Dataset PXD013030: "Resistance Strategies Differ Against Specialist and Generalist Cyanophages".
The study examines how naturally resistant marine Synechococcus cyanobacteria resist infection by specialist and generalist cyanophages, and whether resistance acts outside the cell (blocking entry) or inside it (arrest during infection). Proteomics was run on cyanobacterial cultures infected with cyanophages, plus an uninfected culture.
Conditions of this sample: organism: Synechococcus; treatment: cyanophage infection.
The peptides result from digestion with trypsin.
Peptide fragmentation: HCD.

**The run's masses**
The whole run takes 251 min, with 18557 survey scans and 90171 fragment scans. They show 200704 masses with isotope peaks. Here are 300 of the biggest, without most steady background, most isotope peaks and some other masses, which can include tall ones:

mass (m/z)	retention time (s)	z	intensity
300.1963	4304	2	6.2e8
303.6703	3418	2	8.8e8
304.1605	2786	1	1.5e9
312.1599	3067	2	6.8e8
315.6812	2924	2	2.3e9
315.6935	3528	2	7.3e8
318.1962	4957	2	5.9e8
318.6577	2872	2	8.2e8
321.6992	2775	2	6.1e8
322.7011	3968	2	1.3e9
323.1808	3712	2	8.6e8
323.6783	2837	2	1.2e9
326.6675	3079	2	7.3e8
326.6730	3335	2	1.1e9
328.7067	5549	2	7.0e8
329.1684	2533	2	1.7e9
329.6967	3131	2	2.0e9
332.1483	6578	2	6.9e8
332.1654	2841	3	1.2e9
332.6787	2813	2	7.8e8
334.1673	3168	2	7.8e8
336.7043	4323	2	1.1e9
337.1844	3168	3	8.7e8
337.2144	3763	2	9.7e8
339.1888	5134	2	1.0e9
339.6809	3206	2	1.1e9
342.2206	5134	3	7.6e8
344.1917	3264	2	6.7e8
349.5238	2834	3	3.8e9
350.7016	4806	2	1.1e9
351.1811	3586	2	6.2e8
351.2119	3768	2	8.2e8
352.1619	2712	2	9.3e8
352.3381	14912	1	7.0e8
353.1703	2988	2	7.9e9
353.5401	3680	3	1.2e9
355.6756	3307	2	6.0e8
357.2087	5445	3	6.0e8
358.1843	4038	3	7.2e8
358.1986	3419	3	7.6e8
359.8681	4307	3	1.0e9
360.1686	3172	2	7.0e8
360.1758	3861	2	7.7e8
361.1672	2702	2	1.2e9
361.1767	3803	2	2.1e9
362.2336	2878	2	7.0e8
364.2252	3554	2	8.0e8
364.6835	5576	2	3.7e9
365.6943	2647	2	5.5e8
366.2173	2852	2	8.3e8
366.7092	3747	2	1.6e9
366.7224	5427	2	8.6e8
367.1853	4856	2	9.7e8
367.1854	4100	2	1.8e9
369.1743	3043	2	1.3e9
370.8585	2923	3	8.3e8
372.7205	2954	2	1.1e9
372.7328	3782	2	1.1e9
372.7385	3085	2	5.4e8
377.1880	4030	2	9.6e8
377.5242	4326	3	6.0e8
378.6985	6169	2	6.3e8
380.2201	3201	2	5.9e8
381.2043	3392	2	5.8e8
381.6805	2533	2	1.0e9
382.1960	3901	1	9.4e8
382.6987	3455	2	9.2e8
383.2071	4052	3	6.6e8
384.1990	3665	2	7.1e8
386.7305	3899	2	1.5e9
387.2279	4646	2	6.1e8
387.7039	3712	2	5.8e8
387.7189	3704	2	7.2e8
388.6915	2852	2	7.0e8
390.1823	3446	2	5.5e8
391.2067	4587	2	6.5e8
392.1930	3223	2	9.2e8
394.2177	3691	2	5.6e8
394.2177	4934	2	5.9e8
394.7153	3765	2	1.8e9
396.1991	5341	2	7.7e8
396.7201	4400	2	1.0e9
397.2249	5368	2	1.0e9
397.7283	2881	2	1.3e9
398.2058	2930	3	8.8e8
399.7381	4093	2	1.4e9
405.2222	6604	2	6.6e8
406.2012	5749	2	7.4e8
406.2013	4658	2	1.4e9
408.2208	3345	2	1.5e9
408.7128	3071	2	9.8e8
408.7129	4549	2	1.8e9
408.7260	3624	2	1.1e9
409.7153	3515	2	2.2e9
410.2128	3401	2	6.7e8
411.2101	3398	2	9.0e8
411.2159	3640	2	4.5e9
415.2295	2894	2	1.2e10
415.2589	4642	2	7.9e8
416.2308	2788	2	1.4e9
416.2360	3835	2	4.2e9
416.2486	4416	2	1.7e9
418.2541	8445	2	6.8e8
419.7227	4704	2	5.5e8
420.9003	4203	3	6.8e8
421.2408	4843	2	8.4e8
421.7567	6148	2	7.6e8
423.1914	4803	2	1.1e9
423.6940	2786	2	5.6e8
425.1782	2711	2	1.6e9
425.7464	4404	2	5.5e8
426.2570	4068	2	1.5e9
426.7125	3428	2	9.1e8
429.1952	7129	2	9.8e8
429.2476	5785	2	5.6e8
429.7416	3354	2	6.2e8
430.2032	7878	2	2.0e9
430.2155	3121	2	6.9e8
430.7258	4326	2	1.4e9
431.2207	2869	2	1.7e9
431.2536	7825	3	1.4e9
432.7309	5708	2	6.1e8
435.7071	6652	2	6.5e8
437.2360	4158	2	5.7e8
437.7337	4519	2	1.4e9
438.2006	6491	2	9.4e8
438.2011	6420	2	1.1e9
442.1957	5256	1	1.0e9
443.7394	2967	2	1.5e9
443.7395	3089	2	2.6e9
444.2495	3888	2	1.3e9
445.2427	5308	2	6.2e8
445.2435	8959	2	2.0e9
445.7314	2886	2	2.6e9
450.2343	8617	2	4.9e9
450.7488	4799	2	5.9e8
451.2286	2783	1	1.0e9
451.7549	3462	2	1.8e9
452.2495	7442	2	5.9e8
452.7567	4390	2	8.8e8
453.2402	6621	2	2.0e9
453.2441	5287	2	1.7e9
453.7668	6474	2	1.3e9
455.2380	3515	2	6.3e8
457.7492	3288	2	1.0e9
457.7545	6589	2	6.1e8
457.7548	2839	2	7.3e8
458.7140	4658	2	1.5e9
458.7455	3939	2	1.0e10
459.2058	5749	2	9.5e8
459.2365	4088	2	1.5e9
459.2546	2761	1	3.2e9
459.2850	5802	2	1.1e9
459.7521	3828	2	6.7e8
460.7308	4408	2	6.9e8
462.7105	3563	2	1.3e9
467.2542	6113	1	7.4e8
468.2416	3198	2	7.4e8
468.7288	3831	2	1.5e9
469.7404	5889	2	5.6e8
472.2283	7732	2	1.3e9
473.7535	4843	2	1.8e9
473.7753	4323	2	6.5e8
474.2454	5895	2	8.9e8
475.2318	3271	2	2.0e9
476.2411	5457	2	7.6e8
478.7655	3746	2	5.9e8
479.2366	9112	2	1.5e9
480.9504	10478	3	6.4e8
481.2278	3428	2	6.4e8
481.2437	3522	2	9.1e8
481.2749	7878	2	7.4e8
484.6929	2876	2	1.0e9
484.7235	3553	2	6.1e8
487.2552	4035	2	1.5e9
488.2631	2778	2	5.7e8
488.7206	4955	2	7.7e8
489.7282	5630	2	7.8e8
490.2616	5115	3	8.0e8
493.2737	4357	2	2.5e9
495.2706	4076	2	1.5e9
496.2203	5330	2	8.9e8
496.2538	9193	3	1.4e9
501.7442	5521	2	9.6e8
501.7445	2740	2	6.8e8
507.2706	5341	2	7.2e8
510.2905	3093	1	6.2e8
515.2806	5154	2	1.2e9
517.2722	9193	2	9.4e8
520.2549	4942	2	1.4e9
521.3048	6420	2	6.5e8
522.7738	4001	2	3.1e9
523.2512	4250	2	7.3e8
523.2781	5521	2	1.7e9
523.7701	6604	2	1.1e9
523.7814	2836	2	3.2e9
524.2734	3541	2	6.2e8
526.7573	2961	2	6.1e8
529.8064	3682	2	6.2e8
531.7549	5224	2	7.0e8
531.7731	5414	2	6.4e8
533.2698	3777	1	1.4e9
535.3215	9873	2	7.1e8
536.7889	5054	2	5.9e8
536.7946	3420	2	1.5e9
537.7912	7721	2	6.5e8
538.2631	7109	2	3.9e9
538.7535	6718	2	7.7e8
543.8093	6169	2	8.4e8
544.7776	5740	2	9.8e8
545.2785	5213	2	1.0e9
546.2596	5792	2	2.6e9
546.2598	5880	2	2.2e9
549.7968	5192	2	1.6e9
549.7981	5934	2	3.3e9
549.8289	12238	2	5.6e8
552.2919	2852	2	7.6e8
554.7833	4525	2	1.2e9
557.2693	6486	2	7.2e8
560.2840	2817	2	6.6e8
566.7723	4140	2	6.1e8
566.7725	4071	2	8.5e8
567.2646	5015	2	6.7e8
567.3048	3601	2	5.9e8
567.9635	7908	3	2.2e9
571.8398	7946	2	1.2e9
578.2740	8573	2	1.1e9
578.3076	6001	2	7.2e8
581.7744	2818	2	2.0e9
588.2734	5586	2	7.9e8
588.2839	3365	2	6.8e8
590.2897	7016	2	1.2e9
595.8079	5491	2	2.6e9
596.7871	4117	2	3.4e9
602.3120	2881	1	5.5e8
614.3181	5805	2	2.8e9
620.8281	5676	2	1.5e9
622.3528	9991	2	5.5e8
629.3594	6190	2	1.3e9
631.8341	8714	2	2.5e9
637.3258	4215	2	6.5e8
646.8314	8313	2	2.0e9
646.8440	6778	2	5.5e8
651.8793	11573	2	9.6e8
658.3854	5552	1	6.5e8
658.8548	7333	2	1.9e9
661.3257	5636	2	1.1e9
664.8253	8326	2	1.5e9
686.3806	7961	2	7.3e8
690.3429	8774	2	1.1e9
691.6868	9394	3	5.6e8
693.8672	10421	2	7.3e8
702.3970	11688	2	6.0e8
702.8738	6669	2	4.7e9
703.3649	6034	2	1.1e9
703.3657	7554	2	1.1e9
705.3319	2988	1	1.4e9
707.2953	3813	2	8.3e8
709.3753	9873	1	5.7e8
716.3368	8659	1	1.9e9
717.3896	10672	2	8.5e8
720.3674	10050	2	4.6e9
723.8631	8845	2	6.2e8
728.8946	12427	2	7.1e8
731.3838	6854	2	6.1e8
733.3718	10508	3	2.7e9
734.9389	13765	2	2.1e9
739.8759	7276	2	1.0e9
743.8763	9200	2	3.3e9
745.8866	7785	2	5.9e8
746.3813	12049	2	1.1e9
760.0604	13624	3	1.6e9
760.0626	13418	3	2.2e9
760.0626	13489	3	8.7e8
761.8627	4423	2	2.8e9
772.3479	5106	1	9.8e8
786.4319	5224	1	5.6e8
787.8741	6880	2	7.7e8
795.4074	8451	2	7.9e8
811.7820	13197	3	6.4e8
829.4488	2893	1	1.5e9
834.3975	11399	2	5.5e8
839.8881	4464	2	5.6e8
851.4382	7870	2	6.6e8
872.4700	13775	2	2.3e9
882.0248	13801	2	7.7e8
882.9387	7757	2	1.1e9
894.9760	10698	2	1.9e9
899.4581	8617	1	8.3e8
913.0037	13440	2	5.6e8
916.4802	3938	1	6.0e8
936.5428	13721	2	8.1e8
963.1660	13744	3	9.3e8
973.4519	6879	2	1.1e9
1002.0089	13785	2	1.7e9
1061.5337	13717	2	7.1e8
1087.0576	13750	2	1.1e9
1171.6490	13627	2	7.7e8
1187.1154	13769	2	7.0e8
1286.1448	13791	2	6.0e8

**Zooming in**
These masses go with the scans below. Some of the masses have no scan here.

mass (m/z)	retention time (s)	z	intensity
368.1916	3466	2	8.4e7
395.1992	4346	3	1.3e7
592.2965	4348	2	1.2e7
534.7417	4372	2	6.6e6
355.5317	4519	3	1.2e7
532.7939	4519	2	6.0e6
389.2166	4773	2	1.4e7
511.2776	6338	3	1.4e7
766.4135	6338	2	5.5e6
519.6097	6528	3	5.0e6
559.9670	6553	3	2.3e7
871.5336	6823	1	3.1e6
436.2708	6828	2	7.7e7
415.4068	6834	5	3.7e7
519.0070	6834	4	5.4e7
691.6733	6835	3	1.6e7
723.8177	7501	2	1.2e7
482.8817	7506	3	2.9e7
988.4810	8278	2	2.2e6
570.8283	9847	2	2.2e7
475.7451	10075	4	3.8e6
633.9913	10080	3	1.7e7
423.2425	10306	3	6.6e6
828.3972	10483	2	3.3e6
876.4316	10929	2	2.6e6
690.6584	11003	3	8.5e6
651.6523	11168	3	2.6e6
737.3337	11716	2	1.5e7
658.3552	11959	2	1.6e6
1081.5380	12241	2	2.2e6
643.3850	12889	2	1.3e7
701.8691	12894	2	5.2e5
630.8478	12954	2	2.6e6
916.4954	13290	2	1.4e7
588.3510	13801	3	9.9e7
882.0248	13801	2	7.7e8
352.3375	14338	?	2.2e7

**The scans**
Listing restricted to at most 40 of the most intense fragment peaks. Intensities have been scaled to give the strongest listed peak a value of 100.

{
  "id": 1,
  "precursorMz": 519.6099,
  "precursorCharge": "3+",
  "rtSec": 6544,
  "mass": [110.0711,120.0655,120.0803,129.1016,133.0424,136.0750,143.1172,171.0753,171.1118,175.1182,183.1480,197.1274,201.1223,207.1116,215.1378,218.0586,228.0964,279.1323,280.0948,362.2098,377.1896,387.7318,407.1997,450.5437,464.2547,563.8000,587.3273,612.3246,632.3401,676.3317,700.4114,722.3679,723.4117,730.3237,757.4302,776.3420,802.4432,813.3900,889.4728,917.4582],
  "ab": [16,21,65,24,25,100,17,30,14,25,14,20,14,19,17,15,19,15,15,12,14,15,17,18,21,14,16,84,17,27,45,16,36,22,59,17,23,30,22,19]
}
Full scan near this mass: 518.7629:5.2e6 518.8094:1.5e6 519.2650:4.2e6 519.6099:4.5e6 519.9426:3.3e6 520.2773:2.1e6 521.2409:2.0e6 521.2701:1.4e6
Assignments:
175.12	y1
676.33	y7
813.39	y8
407.20	y8++
563.80	y11++
612.32	y12++
722.37	y14++
171.11	b2
143.12	a2
110.07	imm. H
136.08	imm. Y
Plausible peptides:
1. IGYPLTVHGTGGQTR, 99%

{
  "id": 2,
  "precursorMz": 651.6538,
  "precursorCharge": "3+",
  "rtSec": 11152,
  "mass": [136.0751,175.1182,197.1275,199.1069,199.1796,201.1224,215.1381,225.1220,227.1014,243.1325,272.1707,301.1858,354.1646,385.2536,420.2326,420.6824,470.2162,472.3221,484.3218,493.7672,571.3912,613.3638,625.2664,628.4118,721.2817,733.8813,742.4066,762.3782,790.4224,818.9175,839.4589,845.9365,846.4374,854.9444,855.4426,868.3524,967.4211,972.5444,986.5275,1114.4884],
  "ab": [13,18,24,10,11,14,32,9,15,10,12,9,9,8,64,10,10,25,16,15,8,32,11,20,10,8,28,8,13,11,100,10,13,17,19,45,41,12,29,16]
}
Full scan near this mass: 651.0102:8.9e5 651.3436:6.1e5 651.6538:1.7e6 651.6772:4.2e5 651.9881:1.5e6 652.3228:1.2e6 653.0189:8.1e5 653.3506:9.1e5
Assignments:
175.12	y1
272.17	y2
385.25	y3
484.32	y4
613.36	y5
742.41	y6
839.46	y7
420.23	y7++
986.53	y8
493.77	y8++
721.28	b6
868.35	b7
967.42	b8
1114.49	b9
199.11	internal PE-CO
227.10	internal PE
625.27	internal PHENF
Plausible peptides:
1. DQPHENFVFPEEVLPR, 99%

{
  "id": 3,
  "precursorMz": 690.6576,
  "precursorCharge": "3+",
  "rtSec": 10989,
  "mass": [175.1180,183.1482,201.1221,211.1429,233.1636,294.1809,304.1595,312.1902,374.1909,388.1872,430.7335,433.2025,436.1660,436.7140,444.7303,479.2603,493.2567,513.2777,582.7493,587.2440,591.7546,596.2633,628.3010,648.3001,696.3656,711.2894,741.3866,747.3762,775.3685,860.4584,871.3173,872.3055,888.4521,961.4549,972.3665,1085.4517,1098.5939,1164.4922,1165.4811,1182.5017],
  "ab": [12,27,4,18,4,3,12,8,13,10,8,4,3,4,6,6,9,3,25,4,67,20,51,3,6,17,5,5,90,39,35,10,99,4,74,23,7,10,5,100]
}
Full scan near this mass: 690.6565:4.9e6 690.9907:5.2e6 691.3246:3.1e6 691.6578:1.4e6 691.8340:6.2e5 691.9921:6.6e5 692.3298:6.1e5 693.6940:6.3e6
Assignments:
175.12	y1
304.16	y2
433.20	y3
596.26	y4
711.29	y5
871.32	y6
436.17	y6++
972.37	y7
1085.45	y8
1182.50	y9
591.75	y9++
648.30	y10++
513.28	b5
628.30	b6
775.37	b7
388.19	b7++
888.45	b8
444.73	b8++
493.26	b9++
1098.59	b10
1164.49	y9-H2O
1165.48	y9-NH3
582.75	y9-H2O++
747.38	a7
860.46	a8
183.15	internal LP-CO
211.14	internal LP
294.18	internal PLT-H2O
312.19	internal PLT
587.24	internal PLTC[Carbamidomethyl]D
Plausible peptides:
1. GREGIDFLPLTC[Carbamidomethyl]DYEER, 99%

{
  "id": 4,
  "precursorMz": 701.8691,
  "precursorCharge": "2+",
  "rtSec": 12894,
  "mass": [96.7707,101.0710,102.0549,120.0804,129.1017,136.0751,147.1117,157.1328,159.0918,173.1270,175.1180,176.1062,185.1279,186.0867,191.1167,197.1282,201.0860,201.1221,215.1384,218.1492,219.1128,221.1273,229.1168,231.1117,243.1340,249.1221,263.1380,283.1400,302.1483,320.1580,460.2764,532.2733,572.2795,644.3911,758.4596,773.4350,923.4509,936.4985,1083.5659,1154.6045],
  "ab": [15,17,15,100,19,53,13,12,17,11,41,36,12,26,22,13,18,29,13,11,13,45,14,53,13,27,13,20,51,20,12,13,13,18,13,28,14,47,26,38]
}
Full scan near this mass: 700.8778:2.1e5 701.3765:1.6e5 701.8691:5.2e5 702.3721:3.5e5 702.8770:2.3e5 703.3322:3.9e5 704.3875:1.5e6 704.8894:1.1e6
Assignments:
147.11	y1
218.15	y2
460.28	y4
644.39	y6
773.44	y7
936.50	y8
1083.57	y9
1154.60	y10
249.12	b2
320.16	b3
129.10	y1-H2O
201.12	y2-NH3
231.11	b2-H2O
302.15	b3-H2O
221.13	a2
157.13	internal AL-CO
185.13	internal AL
191.12	internal AF-CO
201.09	internal EA
215.14	internal LE-CO
219.11	internal AF
243.13	internal LE
102.05	imm. E
120.08	imm. F
136.08	imm. Y
Plausible peptides:
1. FTAFYEALLEAK, 90%

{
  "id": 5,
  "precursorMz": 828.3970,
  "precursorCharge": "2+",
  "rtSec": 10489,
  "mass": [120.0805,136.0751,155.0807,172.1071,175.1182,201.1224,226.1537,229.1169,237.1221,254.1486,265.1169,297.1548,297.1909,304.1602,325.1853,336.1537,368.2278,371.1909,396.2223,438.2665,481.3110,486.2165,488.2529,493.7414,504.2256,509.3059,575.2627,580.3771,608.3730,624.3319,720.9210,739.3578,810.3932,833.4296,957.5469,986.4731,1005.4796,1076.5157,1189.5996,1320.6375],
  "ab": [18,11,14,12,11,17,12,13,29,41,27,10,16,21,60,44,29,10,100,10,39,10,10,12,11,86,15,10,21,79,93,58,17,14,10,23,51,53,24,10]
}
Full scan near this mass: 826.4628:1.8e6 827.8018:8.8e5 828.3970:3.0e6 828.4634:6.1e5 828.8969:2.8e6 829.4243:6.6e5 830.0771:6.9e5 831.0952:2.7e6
Assignments:
175.12	y1
304.16	y2
833.43	y7
1005.48	y9
1076.52	y10
1189.60	y11
1320.64	y12
265.12	b2
336.15	b3
237.12	a2
136.08	imm. Y
Plausible peptides:
1. TYAMLAGDTSILDER, 99%

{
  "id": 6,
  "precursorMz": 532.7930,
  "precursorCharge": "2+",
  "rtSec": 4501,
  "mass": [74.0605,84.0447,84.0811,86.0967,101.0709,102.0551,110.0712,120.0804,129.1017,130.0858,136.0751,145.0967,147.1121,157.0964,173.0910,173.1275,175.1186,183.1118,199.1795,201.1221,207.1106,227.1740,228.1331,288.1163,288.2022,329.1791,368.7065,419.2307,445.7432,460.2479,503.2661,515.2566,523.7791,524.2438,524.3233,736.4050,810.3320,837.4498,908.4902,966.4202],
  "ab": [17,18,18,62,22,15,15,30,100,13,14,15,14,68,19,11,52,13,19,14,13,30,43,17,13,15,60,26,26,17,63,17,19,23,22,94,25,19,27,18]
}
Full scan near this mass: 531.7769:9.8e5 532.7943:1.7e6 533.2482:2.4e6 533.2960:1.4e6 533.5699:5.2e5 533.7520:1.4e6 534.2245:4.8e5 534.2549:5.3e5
Assignments:
175.12	y1
288.20	y2
524.32	y4
736.41	y6
368.71	y6++
837.45	y7
419.23	y7++
908.49	y8
157.10	b2
228.13	b3
329.18	b4
445.74	b9++
129.10	a2
145.10	internal AT-CO
173.09	internal AT
74.06	imm. T
86.10	imm. L/I
110.07	imm. H
Plausible peptides:
1. GVATPDHVIR, 98%

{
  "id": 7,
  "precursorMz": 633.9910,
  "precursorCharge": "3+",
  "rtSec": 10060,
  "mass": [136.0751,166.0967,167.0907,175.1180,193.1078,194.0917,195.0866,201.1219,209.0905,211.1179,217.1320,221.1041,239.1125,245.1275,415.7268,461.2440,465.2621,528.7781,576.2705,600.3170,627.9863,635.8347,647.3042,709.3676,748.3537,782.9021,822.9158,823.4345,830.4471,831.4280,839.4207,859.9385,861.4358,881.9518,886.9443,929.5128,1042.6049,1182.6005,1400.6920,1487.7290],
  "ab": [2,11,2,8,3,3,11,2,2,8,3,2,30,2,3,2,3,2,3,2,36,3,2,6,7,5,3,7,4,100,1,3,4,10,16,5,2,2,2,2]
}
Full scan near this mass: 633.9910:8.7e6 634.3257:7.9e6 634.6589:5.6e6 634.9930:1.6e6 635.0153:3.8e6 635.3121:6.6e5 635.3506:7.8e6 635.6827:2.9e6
Assignments:
175.12	y1
823.43	y6
600.32	y9++
635.83	y10++
709.37	y11++
782.90	y12++
831.43	y13++
881.95	y14++
239.11	b2
1182.60	y9-NH3
1400.69	y11-NH3
822.92	y13-NH3++
221.10	b2-H2O
211.12	a2
627.99	p-H2O+++
217.13	internal PF-CO
245.13	internal PF
136.08	imm. Y
Plausible peptides:
1. HTPFFAGYRPQFYIR, 99%

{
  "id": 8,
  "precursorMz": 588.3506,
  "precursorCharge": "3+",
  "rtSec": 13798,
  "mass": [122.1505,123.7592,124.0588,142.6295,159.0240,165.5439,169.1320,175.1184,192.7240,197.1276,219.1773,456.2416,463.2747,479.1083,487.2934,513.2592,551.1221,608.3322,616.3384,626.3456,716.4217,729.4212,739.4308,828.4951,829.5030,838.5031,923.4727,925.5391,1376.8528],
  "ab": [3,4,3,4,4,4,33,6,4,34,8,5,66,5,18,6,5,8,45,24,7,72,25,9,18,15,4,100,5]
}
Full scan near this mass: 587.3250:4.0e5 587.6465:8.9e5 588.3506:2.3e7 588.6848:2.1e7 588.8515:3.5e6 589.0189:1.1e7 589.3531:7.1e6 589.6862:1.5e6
Assignments:
175.12	y1
487.29	y4
616.34	y5
729.42	y6
828.50	y7
925.54	y8
463.27	y8++
626.35	b6
739.43	b7
838.50	b8
608.33	b6-H2O
169.13	internal VP-CO
197.13	internal VP
456.24	internal LVQD
Plausible peptides:
1. IGLVQDLVPVLEQIAR, 90%

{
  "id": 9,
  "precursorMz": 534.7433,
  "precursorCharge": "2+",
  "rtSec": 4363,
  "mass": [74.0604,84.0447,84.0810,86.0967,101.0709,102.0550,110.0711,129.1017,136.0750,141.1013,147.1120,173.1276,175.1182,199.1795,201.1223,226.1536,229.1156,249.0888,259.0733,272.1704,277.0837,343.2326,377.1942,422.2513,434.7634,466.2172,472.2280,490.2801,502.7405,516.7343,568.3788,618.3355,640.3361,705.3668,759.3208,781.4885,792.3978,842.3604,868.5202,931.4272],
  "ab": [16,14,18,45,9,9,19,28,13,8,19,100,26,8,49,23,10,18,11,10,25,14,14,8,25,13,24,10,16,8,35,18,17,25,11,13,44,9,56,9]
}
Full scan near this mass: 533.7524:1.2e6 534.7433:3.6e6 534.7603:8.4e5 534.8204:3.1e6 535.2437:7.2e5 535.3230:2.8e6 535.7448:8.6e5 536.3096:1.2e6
Assignments:
175.12	y1
377.19	y3
490.28	y4
618.34	y6
705.37	y7
792.40	y8
277.08	b2
259.07	b2-H2O
249.09	a2
502.74	p-CH4SO++
84.04	imm. E-H2O
86.10	imm. L/I
102.06	imm. E
Plausible peptides:
1. M[Oxidation]ESSGAIAMR, 99%

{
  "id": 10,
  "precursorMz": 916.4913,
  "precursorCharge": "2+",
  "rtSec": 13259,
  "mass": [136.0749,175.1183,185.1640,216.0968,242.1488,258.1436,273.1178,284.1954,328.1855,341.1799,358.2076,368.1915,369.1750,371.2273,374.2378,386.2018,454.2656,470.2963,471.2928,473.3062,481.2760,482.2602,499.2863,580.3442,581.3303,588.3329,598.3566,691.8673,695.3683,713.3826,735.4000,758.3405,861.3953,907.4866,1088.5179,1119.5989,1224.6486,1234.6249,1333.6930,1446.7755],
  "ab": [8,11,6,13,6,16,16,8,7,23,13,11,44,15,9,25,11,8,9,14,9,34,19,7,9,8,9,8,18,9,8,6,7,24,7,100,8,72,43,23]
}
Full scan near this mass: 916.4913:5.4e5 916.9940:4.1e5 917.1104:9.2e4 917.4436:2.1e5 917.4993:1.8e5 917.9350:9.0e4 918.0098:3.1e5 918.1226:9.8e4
Assignments:
374.24	y3
473.31	y4
588.33	y5
735.40	y6
1119.60	y10
1234.62	y11
1333.69	y12
1446.78	y13
386.20	b4
499.29	b5
598.36	b6
713.38	b7
368.19	b4-H2O
369.18	b4-NH3
481.28	b5-H2O
482.26	b5-NH3
580.34	b6-H2O
581.33	b6-NH3
695.37	b7-H2O
358.21	a4
471.29	a5
907.49	p-H2O++
258.14	internal TGV
328.19	internal LVD
371.23	internal TGVL
Plausible peptides:
1. QTGVLVDPSSLFDVQVK, 99%

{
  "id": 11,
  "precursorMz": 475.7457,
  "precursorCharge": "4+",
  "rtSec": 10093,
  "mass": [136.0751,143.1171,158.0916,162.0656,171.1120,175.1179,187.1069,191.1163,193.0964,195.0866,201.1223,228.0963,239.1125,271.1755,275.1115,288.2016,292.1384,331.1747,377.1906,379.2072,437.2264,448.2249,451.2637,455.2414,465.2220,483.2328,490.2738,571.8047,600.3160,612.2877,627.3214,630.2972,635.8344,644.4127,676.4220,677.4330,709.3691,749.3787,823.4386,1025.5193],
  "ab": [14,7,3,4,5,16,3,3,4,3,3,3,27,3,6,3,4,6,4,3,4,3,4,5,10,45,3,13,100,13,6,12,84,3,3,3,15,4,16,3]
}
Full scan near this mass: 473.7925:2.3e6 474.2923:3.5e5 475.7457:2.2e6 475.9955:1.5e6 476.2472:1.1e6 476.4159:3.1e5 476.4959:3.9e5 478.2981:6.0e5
The same neutral mass as scan 7, in a different charge state. The peaks in common include that scan's b2, y1, y6, y9++, y10++ and y11++.
Assignments:
175.12	y1
288.20	y2
451.26	y3
823.44	y6
490.27	y7++
571.80	y8++
600.32	y9++
635.83	y10++
709.37	y11++
239.11	b2
483.23	b4
630.30	b5
158.09	y1-NH3
271.18	y2-NH3
627.32	y10-NH3++
465.22	b4-H2O
612.29	b5-H2O
377.19	internal GYR
448.22	internal AGYR
136.08	imm. Y
Plausible peptides:
1. HTPFFAGYRPQFYIR, 99%

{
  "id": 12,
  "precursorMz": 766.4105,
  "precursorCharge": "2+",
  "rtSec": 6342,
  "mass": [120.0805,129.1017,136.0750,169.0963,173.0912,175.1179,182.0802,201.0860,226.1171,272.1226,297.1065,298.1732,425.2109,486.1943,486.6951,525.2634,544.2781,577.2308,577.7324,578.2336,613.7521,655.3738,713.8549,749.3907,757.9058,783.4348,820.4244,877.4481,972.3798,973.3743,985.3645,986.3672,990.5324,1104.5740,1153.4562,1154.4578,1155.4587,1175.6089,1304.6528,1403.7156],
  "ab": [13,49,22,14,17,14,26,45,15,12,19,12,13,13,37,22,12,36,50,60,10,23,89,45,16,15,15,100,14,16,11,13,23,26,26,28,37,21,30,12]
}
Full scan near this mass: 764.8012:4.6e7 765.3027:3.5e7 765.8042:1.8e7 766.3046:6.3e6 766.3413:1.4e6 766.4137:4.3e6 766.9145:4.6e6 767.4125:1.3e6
Assignments:
175.12	y1
425.21	y3
749.39	y6
820.42	y7
877.45	y8
990.53	y9
1104.57	y10
1175.61	y11
1304.65	y12
1403.72	y13
655.37	b6
783.43	b8
544.28	y10-NH3++
525.26	b5-NH3
226.12	internal GAP
136.08	imm. Y
Plausible peptides:
1. KVEANIGAPQVSYR, 99%

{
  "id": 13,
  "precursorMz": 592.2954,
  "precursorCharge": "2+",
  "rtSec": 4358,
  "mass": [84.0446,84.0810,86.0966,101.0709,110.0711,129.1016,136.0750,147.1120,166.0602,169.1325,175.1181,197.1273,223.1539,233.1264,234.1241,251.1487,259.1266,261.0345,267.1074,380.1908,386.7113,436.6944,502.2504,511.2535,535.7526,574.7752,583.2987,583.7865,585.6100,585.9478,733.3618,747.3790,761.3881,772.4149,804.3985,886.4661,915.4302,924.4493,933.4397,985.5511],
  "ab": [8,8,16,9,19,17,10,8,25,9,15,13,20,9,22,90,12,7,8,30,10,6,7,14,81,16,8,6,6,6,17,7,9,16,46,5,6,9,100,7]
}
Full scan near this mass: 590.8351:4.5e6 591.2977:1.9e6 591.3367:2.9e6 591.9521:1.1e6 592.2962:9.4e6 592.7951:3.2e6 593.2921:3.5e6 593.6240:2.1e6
Assignments:
175.12	y1
733.36	y6
804.40	y7
933.44	y8
535.75	y9++
251.15	b2
380.19	b3
915.43	y8-H2O
223.15	a2
583.79	p-NH3++
267.11	internal HE
84.04	imm. E-H2O
86.10	imm. L/I
110.07	imm. H
Plausible peptides:
1. LHEAGC[Carbamidomethyl]EIVR, 99%

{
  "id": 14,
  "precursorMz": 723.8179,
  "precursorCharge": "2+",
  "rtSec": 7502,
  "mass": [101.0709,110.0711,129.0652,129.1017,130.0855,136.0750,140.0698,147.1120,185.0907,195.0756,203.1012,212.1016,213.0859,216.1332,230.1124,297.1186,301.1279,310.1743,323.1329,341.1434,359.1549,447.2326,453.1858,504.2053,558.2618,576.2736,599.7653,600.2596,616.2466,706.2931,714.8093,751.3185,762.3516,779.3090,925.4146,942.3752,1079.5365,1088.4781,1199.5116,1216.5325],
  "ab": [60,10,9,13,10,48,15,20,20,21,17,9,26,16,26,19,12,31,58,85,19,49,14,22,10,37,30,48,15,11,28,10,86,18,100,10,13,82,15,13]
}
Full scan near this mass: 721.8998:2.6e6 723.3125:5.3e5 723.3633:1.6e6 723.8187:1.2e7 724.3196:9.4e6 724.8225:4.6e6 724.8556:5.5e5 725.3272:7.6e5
Assignments:
147.11	y1
310.17	y2
447.23	y3
576.27	y4
762.35	y5
925.41	y6
1088.48	y7
1216.53	y8
359.15	b3
129.10	y1-H2O
130.09	y1-NH3
558.26	y4-H2O
1199.51	y8-NH3
599.77	y8-H2O++
600.26	y8-NH3++
213.09	b2-H2O
341.14	b3-H2O
504.21	b4-H2O
203.10	a2
714.81	p-H2O++
212.10	internal TQ-H2O
230.11	internal TQ
301.13	internal HY
453.19	internal WEH
616.25	internal YWEH
101.07	imm. Q
110.07	imm. H
136.08	imm. Y
Plausible peptides:
1. ETQYYWEHYK, 99%

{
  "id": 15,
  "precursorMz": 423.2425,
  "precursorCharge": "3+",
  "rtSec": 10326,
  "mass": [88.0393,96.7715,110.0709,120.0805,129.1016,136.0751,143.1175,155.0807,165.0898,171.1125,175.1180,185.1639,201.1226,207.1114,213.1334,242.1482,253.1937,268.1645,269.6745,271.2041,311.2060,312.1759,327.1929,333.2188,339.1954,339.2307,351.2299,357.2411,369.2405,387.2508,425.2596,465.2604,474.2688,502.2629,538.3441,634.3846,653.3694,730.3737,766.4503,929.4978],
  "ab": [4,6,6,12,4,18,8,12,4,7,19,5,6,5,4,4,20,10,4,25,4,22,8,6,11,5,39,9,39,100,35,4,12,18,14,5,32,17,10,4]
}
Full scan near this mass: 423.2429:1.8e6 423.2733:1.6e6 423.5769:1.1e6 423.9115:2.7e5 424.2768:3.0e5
Assignments:
175.12	y1
312.18	y2
425.26	y3
213.13	y3++
538.34	y4
269.67	y4++
653.37	y5
766.45	y6
465.26	y7++
155.08	b2
268.16	b3
502.26	b5
730.37	b7
474.27	a5
143.12	internal GL-CO
171.11	internal GL
242.15	internal GLA
88.04	imm. D
110.07	imm. H
136.08	imm. Y
Plausible peptides:
1. PGLAYLDIIHR, 99%

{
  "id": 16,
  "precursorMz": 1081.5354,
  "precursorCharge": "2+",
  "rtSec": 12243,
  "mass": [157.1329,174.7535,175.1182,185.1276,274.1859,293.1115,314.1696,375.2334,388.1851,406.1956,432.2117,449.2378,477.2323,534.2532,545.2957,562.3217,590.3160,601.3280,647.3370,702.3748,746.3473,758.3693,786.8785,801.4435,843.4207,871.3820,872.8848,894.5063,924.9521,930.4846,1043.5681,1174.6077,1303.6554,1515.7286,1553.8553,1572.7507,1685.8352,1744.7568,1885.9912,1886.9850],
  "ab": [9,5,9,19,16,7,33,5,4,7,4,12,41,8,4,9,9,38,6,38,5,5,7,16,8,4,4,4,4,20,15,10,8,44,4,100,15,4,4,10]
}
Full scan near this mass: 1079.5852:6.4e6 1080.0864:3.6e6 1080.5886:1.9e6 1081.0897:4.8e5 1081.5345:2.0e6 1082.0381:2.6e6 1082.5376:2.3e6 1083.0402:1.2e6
Assignments:
175.12	y1
375.23	y3
601.33	y5
702.37	y6
801.44	y7
930.48	y8
1043.57	y9
1174.61	y10
1303.66	y11
1515.73	y13
758.37	y13++
1572.75	y14
786.88	y14++
1685.84	y15
843.42	y15++
924.95	y16++
185.13	b2
314.17	b3
477.23	b4
590.32	b5
647.34	b6
157.13	a2
449.24	a4
562.32	a5
293.11	internal EY
388.19	internal LEY-H2O
406.20	internal LEY
Plausible peptides:
1. ALEYIGPDEMLEVTPESIR, 99%

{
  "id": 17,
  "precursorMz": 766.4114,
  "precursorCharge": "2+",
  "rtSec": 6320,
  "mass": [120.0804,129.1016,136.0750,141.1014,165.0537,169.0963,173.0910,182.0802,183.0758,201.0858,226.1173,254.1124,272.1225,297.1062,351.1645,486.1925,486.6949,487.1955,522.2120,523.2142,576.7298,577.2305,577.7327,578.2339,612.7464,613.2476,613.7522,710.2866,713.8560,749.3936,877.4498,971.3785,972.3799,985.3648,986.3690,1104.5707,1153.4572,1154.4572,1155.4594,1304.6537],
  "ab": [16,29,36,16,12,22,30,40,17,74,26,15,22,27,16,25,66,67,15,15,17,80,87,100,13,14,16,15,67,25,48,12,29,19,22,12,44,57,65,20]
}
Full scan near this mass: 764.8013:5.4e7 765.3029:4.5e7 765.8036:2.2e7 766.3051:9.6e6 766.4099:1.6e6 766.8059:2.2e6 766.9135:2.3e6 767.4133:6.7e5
The same precursor as scan 12 and at about the same time. The peaks in common include that scan's y6, y8, y10 and y12.
Assignments:
749.39	y6
877.45	y8
1104.57	y10
1304.65	y12
136.08	imm. Y
Plausible peptides:
1. KVEANIGAPQVSYR, 80%

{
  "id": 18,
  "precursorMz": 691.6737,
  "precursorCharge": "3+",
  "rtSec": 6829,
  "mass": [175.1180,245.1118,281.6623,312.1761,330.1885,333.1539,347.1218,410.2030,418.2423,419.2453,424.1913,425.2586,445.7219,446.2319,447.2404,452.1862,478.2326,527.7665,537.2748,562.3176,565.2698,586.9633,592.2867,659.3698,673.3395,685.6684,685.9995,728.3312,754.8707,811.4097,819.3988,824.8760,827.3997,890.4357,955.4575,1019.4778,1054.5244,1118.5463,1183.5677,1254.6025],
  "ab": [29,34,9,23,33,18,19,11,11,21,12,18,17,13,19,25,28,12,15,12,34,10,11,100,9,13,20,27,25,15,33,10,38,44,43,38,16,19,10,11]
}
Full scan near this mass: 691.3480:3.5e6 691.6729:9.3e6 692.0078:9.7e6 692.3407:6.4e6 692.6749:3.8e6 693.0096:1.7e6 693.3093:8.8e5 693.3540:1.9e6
Assignments:
175.12	y1
312.18	y2
425.26	y3
562.32	y4
281.66	y4++
659.37	y5
330.19	y5++
819.40	y6
410.20	y6++
890.44	y7
445.72	y7++
1019.48	y8
1118.55	y9
673.34	y11++
754.87	y12++
811.41	y13++
452.19	b5
565.27	b6
728.33	b7
827.40	b8
955.46	b9
478.23	b9++
1054.52	b10
527.77	b10++
1183.57	b11
592.29	b11++
1254.60	b12
824.88	b15++
424.19	a5
537.27	a6
685.67	p-H2O+++
686.00	p-NH3+++
Plausible peptides:
1. AGADHIYVQVEAC[Carbamidomethyl]PHLHR, 99%

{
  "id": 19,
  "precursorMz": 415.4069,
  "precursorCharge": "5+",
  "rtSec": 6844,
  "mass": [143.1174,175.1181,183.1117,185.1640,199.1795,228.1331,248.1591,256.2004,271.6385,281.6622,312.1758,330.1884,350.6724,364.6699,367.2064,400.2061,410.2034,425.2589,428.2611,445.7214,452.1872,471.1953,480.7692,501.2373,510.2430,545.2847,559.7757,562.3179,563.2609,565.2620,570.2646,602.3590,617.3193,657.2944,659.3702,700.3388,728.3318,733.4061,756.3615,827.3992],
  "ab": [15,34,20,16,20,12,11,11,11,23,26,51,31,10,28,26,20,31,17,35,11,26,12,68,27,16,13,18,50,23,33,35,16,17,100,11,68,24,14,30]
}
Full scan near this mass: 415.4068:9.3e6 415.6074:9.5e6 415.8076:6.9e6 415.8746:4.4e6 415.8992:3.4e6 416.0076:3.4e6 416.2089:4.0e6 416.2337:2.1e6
The same neutral mass as scan 18, at another charge and at about the same time. Shared peaks include that scan's y2, y3, y4, y4++, y5, y5++, y6++ and y7++.
Assignments:
175.12	y1
312.18	y2
425.26	y3
562.32	y4
281.66	y4++
659.37	y5
330.19	y5++
410.20	y6++
445.72	y7++
510.24	y8++
559.78	y9++
452.19	b5
728.33	b7
364.67	b7++
827.40	b8
501.24	y8-H2O++
700.34	a7
228.13	internal VQ
Plausible peptides:
1. AGADHIYVQVEAC[Carbamidomethyl]PHLHR, 99%

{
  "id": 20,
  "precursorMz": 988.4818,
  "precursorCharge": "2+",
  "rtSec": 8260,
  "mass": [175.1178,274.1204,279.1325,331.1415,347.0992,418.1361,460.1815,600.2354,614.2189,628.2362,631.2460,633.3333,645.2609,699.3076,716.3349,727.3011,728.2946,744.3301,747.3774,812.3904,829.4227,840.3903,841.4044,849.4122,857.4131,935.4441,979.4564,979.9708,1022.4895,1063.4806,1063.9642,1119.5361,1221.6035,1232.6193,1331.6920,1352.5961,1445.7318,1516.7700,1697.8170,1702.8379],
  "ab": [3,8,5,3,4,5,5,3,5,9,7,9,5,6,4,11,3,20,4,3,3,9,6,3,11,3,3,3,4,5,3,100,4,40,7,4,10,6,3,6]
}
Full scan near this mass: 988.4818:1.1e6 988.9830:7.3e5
Assignments:
279.13	y2
633.33	y5
747.38	y6
935.44	y8
1022.49	y9
1119.54	y10
1232.62	y11
1331.69	y12
1445.73	y13
1516.77	y14
1702.84	y16
274.12	b2
331.14	b3
460.18	b4
645.26	b6
744.33	b7
857.41	b8
1697.82	b16
849.41	b16++
628.24	b6-NH3
727.30	b7-NH3
840.39	b8-NH3
716.33	a7
829.42	a8
979.97	p-NH3++
347.10	internal C[Carbamidomethyl]GE
418.14	internal C[Carbamidomethyl]GEA
Plausible peptides:
1. IC[Carbamidomethyl]GEANVLPSSTNPTRPY, 99%

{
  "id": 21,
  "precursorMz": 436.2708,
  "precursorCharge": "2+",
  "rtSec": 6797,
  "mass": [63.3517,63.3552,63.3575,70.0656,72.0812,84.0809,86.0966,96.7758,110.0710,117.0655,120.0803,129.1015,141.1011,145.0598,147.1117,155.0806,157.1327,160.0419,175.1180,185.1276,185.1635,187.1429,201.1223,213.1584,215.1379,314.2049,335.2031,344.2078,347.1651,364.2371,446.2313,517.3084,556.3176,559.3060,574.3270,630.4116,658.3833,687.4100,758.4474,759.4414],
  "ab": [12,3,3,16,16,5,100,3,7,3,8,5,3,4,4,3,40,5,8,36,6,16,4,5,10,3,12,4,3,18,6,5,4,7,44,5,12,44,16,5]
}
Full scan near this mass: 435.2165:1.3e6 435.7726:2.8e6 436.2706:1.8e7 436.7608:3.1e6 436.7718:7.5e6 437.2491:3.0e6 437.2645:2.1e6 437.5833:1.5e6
Assignments:
175.12	y1
517.31	y4
574.33	y5
687.41	y6
344.21	y6++
758.45	y7
185.13	b2
556.32	y5-H2O
335.20	y6-H2O++
157.13	a2
86.10	imm. L/I
Plausible peptides:
1. LALGTQLR, 99%

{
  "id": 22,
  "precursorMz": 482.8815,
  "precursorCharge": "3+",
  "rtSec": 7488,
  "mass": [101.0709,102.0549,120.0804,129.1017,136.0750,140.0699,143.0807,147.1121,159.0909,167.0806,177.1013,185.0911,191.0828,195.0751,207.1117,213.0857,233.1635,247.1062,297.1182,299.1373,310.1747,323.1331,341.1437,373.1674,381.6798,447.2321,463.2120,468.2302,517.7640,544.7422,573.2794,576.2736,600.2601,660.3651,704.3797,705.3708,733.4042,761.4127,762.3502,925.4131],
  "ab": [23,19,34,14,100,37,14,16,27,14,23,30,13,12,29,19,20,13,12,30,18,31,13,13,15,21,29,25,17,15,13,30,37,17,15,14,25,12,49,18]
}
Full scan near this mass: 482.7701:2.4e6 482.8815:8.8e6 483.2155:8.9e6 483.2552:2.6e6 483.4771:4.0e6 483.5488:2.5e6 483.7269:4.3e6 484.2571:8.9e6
Same neutral mass as scan 14, in a different charge state and at about the same time. Recurring here: scan 14's y1, y2, y3, y4, y5 and y6.
Assignments:
147.11	y1
310.17	y2
447.23	y3
576.27	y4
762.35	y5
381.68	y5++
925.41	y6
463.21	y6++
544.74	y7++
129.10	y1-H2O
373.17	y5-NH3++
600.26	y8-NH3++
213.09	b2-H2O
341.14	b3-H2O
102.05	a1
101.07	imm. Q
136.08	imm. Y
159.09	imm. W
Plausible peptides:
1. ETQYYWEHYK, 99%

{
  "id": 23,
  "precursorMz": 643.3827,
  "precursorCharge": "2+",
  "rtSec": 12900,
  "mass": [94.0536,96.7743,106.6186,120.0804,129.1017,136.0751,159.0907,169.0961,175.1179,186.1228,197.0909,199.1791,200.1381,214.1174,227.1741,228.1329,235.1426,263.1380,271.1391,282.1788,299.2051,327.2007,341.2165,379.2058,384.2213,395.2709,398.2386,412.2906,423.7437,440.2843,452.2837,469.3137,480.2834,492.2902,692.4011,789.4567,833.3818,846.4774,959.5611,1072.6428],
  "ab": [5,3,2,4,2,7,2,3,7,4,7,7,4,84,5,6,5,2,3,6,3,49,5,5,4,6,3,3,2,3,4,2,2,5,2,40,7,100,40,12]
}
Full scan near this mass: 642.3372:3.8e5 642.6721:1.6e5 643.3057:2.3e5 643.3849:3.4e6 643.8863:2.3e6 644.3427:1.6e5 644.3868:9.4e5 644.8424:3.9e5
Assignments:
175.12	y1
379.21	y3
492.29	y4
692.40	y6
789.46	y7
846.48	y8
423.74	y8++
959.56	y9
480.28	y9++
1072.64	y10
214.12	b2
327.20	b3
440.28	b4
197.09	b2-NH3
186.12	a2
299.21	a3
412.29	a4
199.18	internal LL-CO
200.14	internal NL-CO
227.17	internal LL
228.13	internal NL
341.22	internal NLL
398.24	internal NLLG
120.08	imm. F
Plausible peptides:
1. VNLLGPSLLGFR, 99%

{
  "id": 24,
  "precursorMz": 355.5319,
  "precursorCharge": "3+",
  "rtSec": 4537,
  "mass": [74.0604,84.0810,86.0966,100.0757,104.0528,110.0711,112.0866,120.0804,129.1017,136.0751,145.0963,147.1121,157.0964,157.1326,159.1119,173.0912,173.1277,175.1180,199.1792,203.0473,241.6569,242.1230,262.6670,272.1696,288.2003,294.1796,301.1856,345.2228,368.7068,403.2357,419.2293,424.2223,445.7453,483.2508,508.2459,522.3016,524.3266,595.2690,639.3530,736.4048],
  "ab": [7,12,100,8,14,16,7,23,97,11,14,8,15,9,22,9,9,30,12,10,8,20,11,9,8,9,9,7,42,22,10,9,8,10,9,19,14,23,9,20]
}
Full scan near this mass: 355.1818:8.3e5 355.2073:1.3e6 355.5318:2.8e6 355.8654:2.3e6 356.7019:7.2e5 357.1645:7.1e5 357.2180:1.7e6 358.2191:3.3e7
Same neutral mass as scan 6, at another charge. Shared peaks include that scan's b2, y1, y2, y4, y6, y6++ and y7++.
Assignments:
175.12	y1
288.20	y2
524.33	y4
262.67	y4++
639.35	y5
736.40	y6
368.71	y6++
419.23	y7++
157.10	b2
129.10	a2
145.10	internal AT-CO
173.09	internal AT
74.06	imm. T
86.10	imm. L/I
110.07	imm. H
112.09	imm. R-NH3
Plausible peptides:
1. GVATPDHVIR, 99%

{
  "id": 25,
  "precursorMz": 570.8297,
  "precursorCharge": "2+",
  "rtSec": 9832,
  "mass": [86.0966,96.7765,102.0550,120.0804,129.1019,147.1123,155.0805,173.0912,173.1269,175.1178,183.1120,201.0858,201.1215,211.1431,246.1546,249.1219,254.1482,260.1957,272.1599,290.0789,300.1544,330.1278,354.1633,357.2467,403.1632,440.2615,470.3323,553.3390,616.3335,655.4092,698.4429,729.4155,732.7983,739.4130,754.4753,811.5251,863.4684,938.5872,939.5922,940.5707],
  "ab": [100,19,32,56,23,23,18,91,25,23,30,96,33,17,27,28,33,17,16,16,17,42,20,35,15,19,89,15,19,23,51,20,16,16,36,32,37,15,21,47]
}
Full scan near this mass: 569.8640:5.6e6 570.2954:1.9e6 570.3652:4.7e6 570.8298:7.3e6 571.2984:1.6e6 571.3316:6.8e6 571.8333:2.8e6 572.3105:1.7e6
Assignments:
147.11	y1
260.20	y2
470.33	y4
698.44	y6
811.53	y7
940.57	y8
201.09	b2
330.13	b3
129.10	y1-H2O
173.09	a2
211.14	internal PL
86.10	imm. L/I
102.06	imm. E
Plausible peptides:
1. AEELEVPLLK, 90%
Likely also present: VTALVANLPIK, 2+, precursor 569.86. Ions: b2 201.12, b3 272.16, y3 357.25, y6 655.41, y7 754.48

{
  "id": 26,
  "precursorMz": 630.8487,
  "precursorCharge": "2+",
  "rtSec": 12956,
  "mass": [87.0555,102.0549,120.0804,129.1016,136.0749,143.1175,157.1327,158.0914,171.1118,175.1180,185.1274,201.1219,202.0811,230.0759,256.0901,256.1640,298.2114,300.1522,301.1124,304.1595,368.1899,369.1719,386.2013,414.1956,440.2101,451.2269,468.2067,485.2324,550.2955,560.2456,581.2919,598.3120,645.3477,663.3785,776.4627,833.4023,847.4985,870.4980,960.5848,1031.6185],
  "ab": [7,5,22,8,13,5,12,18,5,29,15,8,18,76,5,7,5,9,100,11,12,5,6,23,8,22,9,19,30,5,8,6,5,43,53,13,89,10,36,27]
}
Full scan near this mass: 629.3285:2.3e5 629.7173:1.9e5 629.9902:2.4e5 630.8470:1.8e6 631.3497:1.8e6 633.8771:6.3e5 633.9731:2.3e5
Assignments: no assignments
Plausible peptides: no confident match

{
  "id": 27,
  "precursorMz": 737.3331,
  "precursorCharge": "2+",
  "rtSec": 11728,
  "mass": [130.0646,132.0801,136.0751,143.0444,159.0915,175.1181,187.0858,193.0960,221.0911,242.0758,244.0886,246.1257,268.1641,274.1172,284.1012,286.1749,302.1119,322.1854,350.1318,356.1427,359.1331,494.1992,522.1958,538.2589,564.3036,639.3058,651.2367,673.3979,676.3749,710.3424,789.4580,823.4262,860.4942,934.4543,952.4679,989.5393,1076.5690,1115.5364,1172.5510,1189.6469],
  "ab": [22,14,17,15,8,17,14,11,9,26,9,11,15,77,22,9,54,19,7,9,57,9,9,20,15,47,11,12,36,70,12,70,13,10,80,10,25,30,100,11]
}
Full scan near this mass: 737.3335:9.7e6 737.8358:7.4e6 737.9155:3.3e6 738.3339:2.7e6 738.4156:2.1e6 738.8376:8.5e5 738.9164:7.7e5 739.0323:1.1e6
Assignments:
175.12	y1
322.19	y2
538.26	y4
639.31	y5
710.34	y6
823.43	y7
952.47	y8
1115.54	y9
1172.55	y10
302.11	b2
359.13	b3
522.20	b4
651.24	b5
934.45	y8-H2O
284.10	b2-H2O
274.12	a2
494.20	a4
193.10	internal GY-CO
221.09	internal GY
268.16	internal LAT-H2O
286.17	internal LAT
350.13	internal GYE
136.08	imm. Y
159.09	imm. W
Plausible peptides:
1. DWGYELATSEFR, 99%

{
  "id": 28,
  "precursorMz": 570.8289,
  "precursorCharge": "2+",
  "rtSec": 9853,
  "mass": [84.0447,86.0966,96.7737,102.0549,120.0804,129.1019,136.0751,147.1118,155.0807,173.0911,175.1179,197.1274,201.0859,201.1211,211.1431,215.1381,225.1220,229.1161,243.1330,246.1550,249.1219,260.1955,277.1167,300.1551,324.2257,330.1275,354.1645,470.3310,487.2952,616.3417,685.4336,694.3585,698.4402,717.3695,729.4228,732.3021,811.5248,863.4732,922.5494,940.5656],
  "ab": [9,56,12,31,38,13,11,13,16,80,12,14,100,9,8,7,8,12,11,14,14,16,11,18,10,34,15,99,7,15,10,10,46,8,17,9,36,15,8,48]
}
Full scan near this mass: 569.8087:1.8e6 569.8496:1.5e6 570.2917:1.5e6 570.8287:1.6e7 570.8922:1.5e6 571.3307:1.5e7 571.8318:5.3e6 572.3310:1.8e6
Same precursor as scan 25 and at about the same time. Shared peaks include that scan's b2, b3, y1, y2, y4, y6, y7 and y8.
Assignments:
147.11	y1
260.20	y2
470.33	y4
698.44	y6
811.52	y7
940.57	y8
201.09	b2
330.13	b3
129.10	y1-H2O
922.55	y8-H2O
173.09	a2
197.13	internal VP
201.12	internal EV-CO
211.14	internal PL
215.14	internal EL-CO
225.12	internal EL-H2O
229.12	internal EV
243.13	internal EL
324.23	internal PLL
84.04	imm. E-H2O
86.10	imm. L/I
102.05	imm. E
Plausible peptides:
1. AEELEVPLLK, 95%

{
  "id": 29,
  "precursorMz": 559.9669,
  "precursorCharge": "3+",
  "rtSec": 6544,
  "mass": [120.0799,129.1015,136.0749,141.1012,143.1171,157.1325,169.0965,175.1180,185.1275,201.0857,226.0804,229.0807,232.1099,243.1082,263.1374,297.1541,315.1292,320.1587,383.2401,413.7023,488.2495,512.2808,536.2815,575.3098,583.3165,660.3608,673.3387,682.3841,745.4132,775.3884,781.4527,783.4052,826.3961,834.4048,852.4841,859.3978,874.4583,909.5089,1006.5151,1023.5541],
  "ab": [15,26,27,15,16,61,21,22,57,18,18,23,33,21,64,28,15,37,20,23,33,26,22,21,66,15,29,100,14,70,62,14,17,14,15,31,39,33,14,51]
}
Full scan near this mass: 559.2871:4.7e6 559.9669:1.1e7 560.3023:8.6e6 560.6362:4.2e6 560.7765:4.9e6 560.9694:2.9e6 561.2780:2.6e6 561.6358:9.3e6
Assignments: no assignments
Plausible peptides: unknown

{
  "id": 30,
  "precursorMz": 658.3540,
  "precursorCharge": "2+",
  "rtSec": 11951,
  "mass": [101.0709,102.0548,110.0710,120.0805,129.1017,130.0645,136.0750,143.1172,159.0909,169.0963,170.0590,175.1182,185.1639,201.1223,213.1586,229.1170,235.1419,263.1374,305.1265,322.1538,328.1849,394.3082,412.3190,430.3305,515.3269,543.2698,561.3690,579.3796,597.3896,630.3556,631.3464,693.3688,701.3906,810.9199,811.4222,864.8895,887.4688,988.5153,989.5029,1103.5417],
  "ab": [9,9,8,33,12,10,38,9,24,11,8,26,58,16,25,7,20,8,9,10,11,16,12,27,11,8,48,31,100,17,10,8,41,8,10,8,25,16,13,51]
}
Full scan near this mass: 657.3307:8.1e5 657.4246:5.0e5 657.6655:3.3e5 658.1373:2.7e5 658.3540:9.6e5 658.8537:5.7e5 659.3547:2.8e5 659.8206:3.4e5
Assignments:
175.12	y1
515.33	y4
630.36	y5
701.39	y6
887.47	y7
988.52	y8
1103.54	y9
213.16	b2
328.18	b3
543.27	y9-H2O++
185.16	a2
159.09	imm. W
Plausible peptides:
1. VLN[Deamidated]TWADILNR, 50%
2. VIN[Deamidated]TWADIINR, 50%
The I/L forms fit the peaks equally well.

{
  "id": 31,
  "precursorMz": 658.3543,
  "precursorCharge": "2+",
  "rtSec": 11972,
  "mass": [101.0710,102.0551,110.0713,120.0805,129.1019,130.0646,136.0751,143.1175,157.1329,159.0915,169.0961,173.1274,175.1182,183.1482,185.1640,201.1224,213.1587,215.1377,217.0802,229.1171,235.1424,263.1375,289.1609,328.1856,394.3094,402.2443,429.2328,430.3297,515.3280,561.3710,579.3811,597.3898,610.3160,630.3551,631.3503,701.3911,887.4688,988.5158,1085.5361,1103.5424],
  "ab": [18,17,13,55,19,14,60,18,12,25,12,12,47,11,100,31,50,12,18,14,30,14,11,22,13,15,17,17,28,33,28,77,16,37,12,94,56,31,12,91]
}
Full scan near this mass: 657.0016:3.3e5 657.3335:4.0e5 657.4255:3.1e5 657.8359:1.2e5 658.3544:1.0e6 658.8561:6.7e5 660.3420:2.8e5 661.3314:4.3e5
Assignments:
175.12	y1
289.16	y2
402.24	y3
515.33	y4
630.36	y5
701.39	y6
887.47	y7
988.52	y8
1103.54	y9
213.16	b2
328.19	b3
429.23	b4
1085.54	y9-H2O
185.16	a2
201.12	internal LN[Deamidated]-CO
217.08	internal N[Deamidated]T
229.12	internal LN[Deamidated]
159.09	imm. W
Plausible peptides:
1. VLN[Deamidated]TWADILNR, 50%
2. VIN[Deamidated]TWADIINR, 50%
The I/L forms fit the peaks equally well.

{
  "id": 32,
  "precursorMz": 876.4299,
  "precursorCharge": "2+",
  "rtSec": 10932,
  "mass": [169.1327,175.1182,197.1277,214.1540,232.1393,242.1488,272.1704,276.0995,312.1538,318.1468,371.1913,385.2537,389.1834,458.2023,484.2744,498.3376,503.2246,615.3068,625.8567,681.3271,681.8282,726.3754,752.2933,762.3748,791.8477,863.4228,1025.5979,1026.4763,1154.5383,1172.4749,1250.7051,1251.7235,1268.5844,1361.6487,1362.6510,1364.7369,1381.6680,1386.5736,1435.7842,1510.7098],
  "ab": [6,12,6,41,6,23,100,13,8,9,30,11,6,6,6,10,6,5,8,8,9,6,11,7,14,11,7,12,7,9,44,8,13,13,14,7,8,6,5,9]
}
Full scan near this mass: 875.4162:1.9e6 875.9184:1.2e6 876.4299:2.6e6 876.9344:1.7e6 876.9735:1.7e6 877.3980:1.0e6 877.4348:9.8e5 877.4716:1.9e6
Assignments:
175.12	y1
272.17	y2
615.31	y5
762.37	y6
863.42	y7
1026.48	y8
1154.54	y9
1268.58	y10
484.27	b4
726.38	b6
312.15	internal VDP
371.19	internal LE[Methyl]N
Plausible peptides:
1. LLE[Methyl]NNQYTFEVDPR, 85%

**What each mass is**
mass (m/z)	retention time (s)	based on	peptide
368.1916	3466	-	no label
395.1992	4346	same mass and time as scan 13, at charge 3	LHEAGC[Carbamidomethyl]EIVR
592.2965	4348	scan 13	LHEAGC[Carbamidomethyl]EIVR
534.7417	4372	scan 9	M[Oxidation]ESSGAIAMR
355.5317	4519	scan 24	GVATPDHVIR
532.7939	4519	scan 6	GVATPDHVIR
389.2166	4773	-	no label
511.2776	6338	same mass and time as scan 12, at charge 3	KVEANIGAPQVSYR
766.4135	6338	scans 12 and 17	KVEANIGAPQVSYR
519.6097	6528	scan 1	IGYPLTVHGTGGQTR
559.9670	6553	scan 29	no label
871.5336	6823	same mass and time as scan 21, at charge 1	LALGTQLR
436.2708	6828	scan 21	LALGTQLR
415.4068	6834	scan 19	AGADHIYVQVEAC[Carbamidomethyl]PHLHR
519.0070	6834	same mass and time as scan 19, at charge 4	AGADHIYVQVEAC[Carbamidomethyl]PHLHR
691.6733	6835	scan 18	AGADHIYVQVEAC[Carbamidomethyl]PHLHR
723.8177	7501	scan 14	ETQYYWEHYK
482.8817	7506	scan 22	ETQYYWEHYK
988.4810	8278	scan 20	IC[Carbamidomethyl]GEANVLPSSTNPTRPY
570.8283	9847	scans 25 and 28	AEELEVPLLK
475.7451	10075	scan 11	HTPFFAGYRPQFYIR
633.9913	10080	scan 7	HTPFFAGYRPQFYIR
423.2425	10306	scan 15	PGLAYLDIIHR
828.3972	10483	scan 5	TYAMLAGDTSILDER
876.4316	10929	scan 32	LLE[Methyl]NNQYTFEVDPR
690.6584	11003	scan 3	GREGIDFLPLTC[Carbamidomethyl]DYEER
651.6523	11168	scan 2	DQPHENFVFPEEVLPR
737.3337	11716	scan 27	DWGYELATSEFR
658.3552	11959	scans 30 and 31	VLN[Deamidated]TWADILNR (I or L uncertain)
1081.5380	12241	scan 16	ALEYIGPDEMLEVTPESIR
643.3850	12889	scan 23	VNLLGPSLLGFR
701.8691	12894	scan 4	FTAFYEALLEAK
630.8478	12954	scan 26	no label
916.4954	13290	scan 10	QTGVLVDPSSLFDVQVK
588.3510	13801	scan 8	IGLVQDLVPVLEQIAR
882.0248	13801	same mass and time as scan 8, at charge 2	IGLVQDLVPVLEQIAR
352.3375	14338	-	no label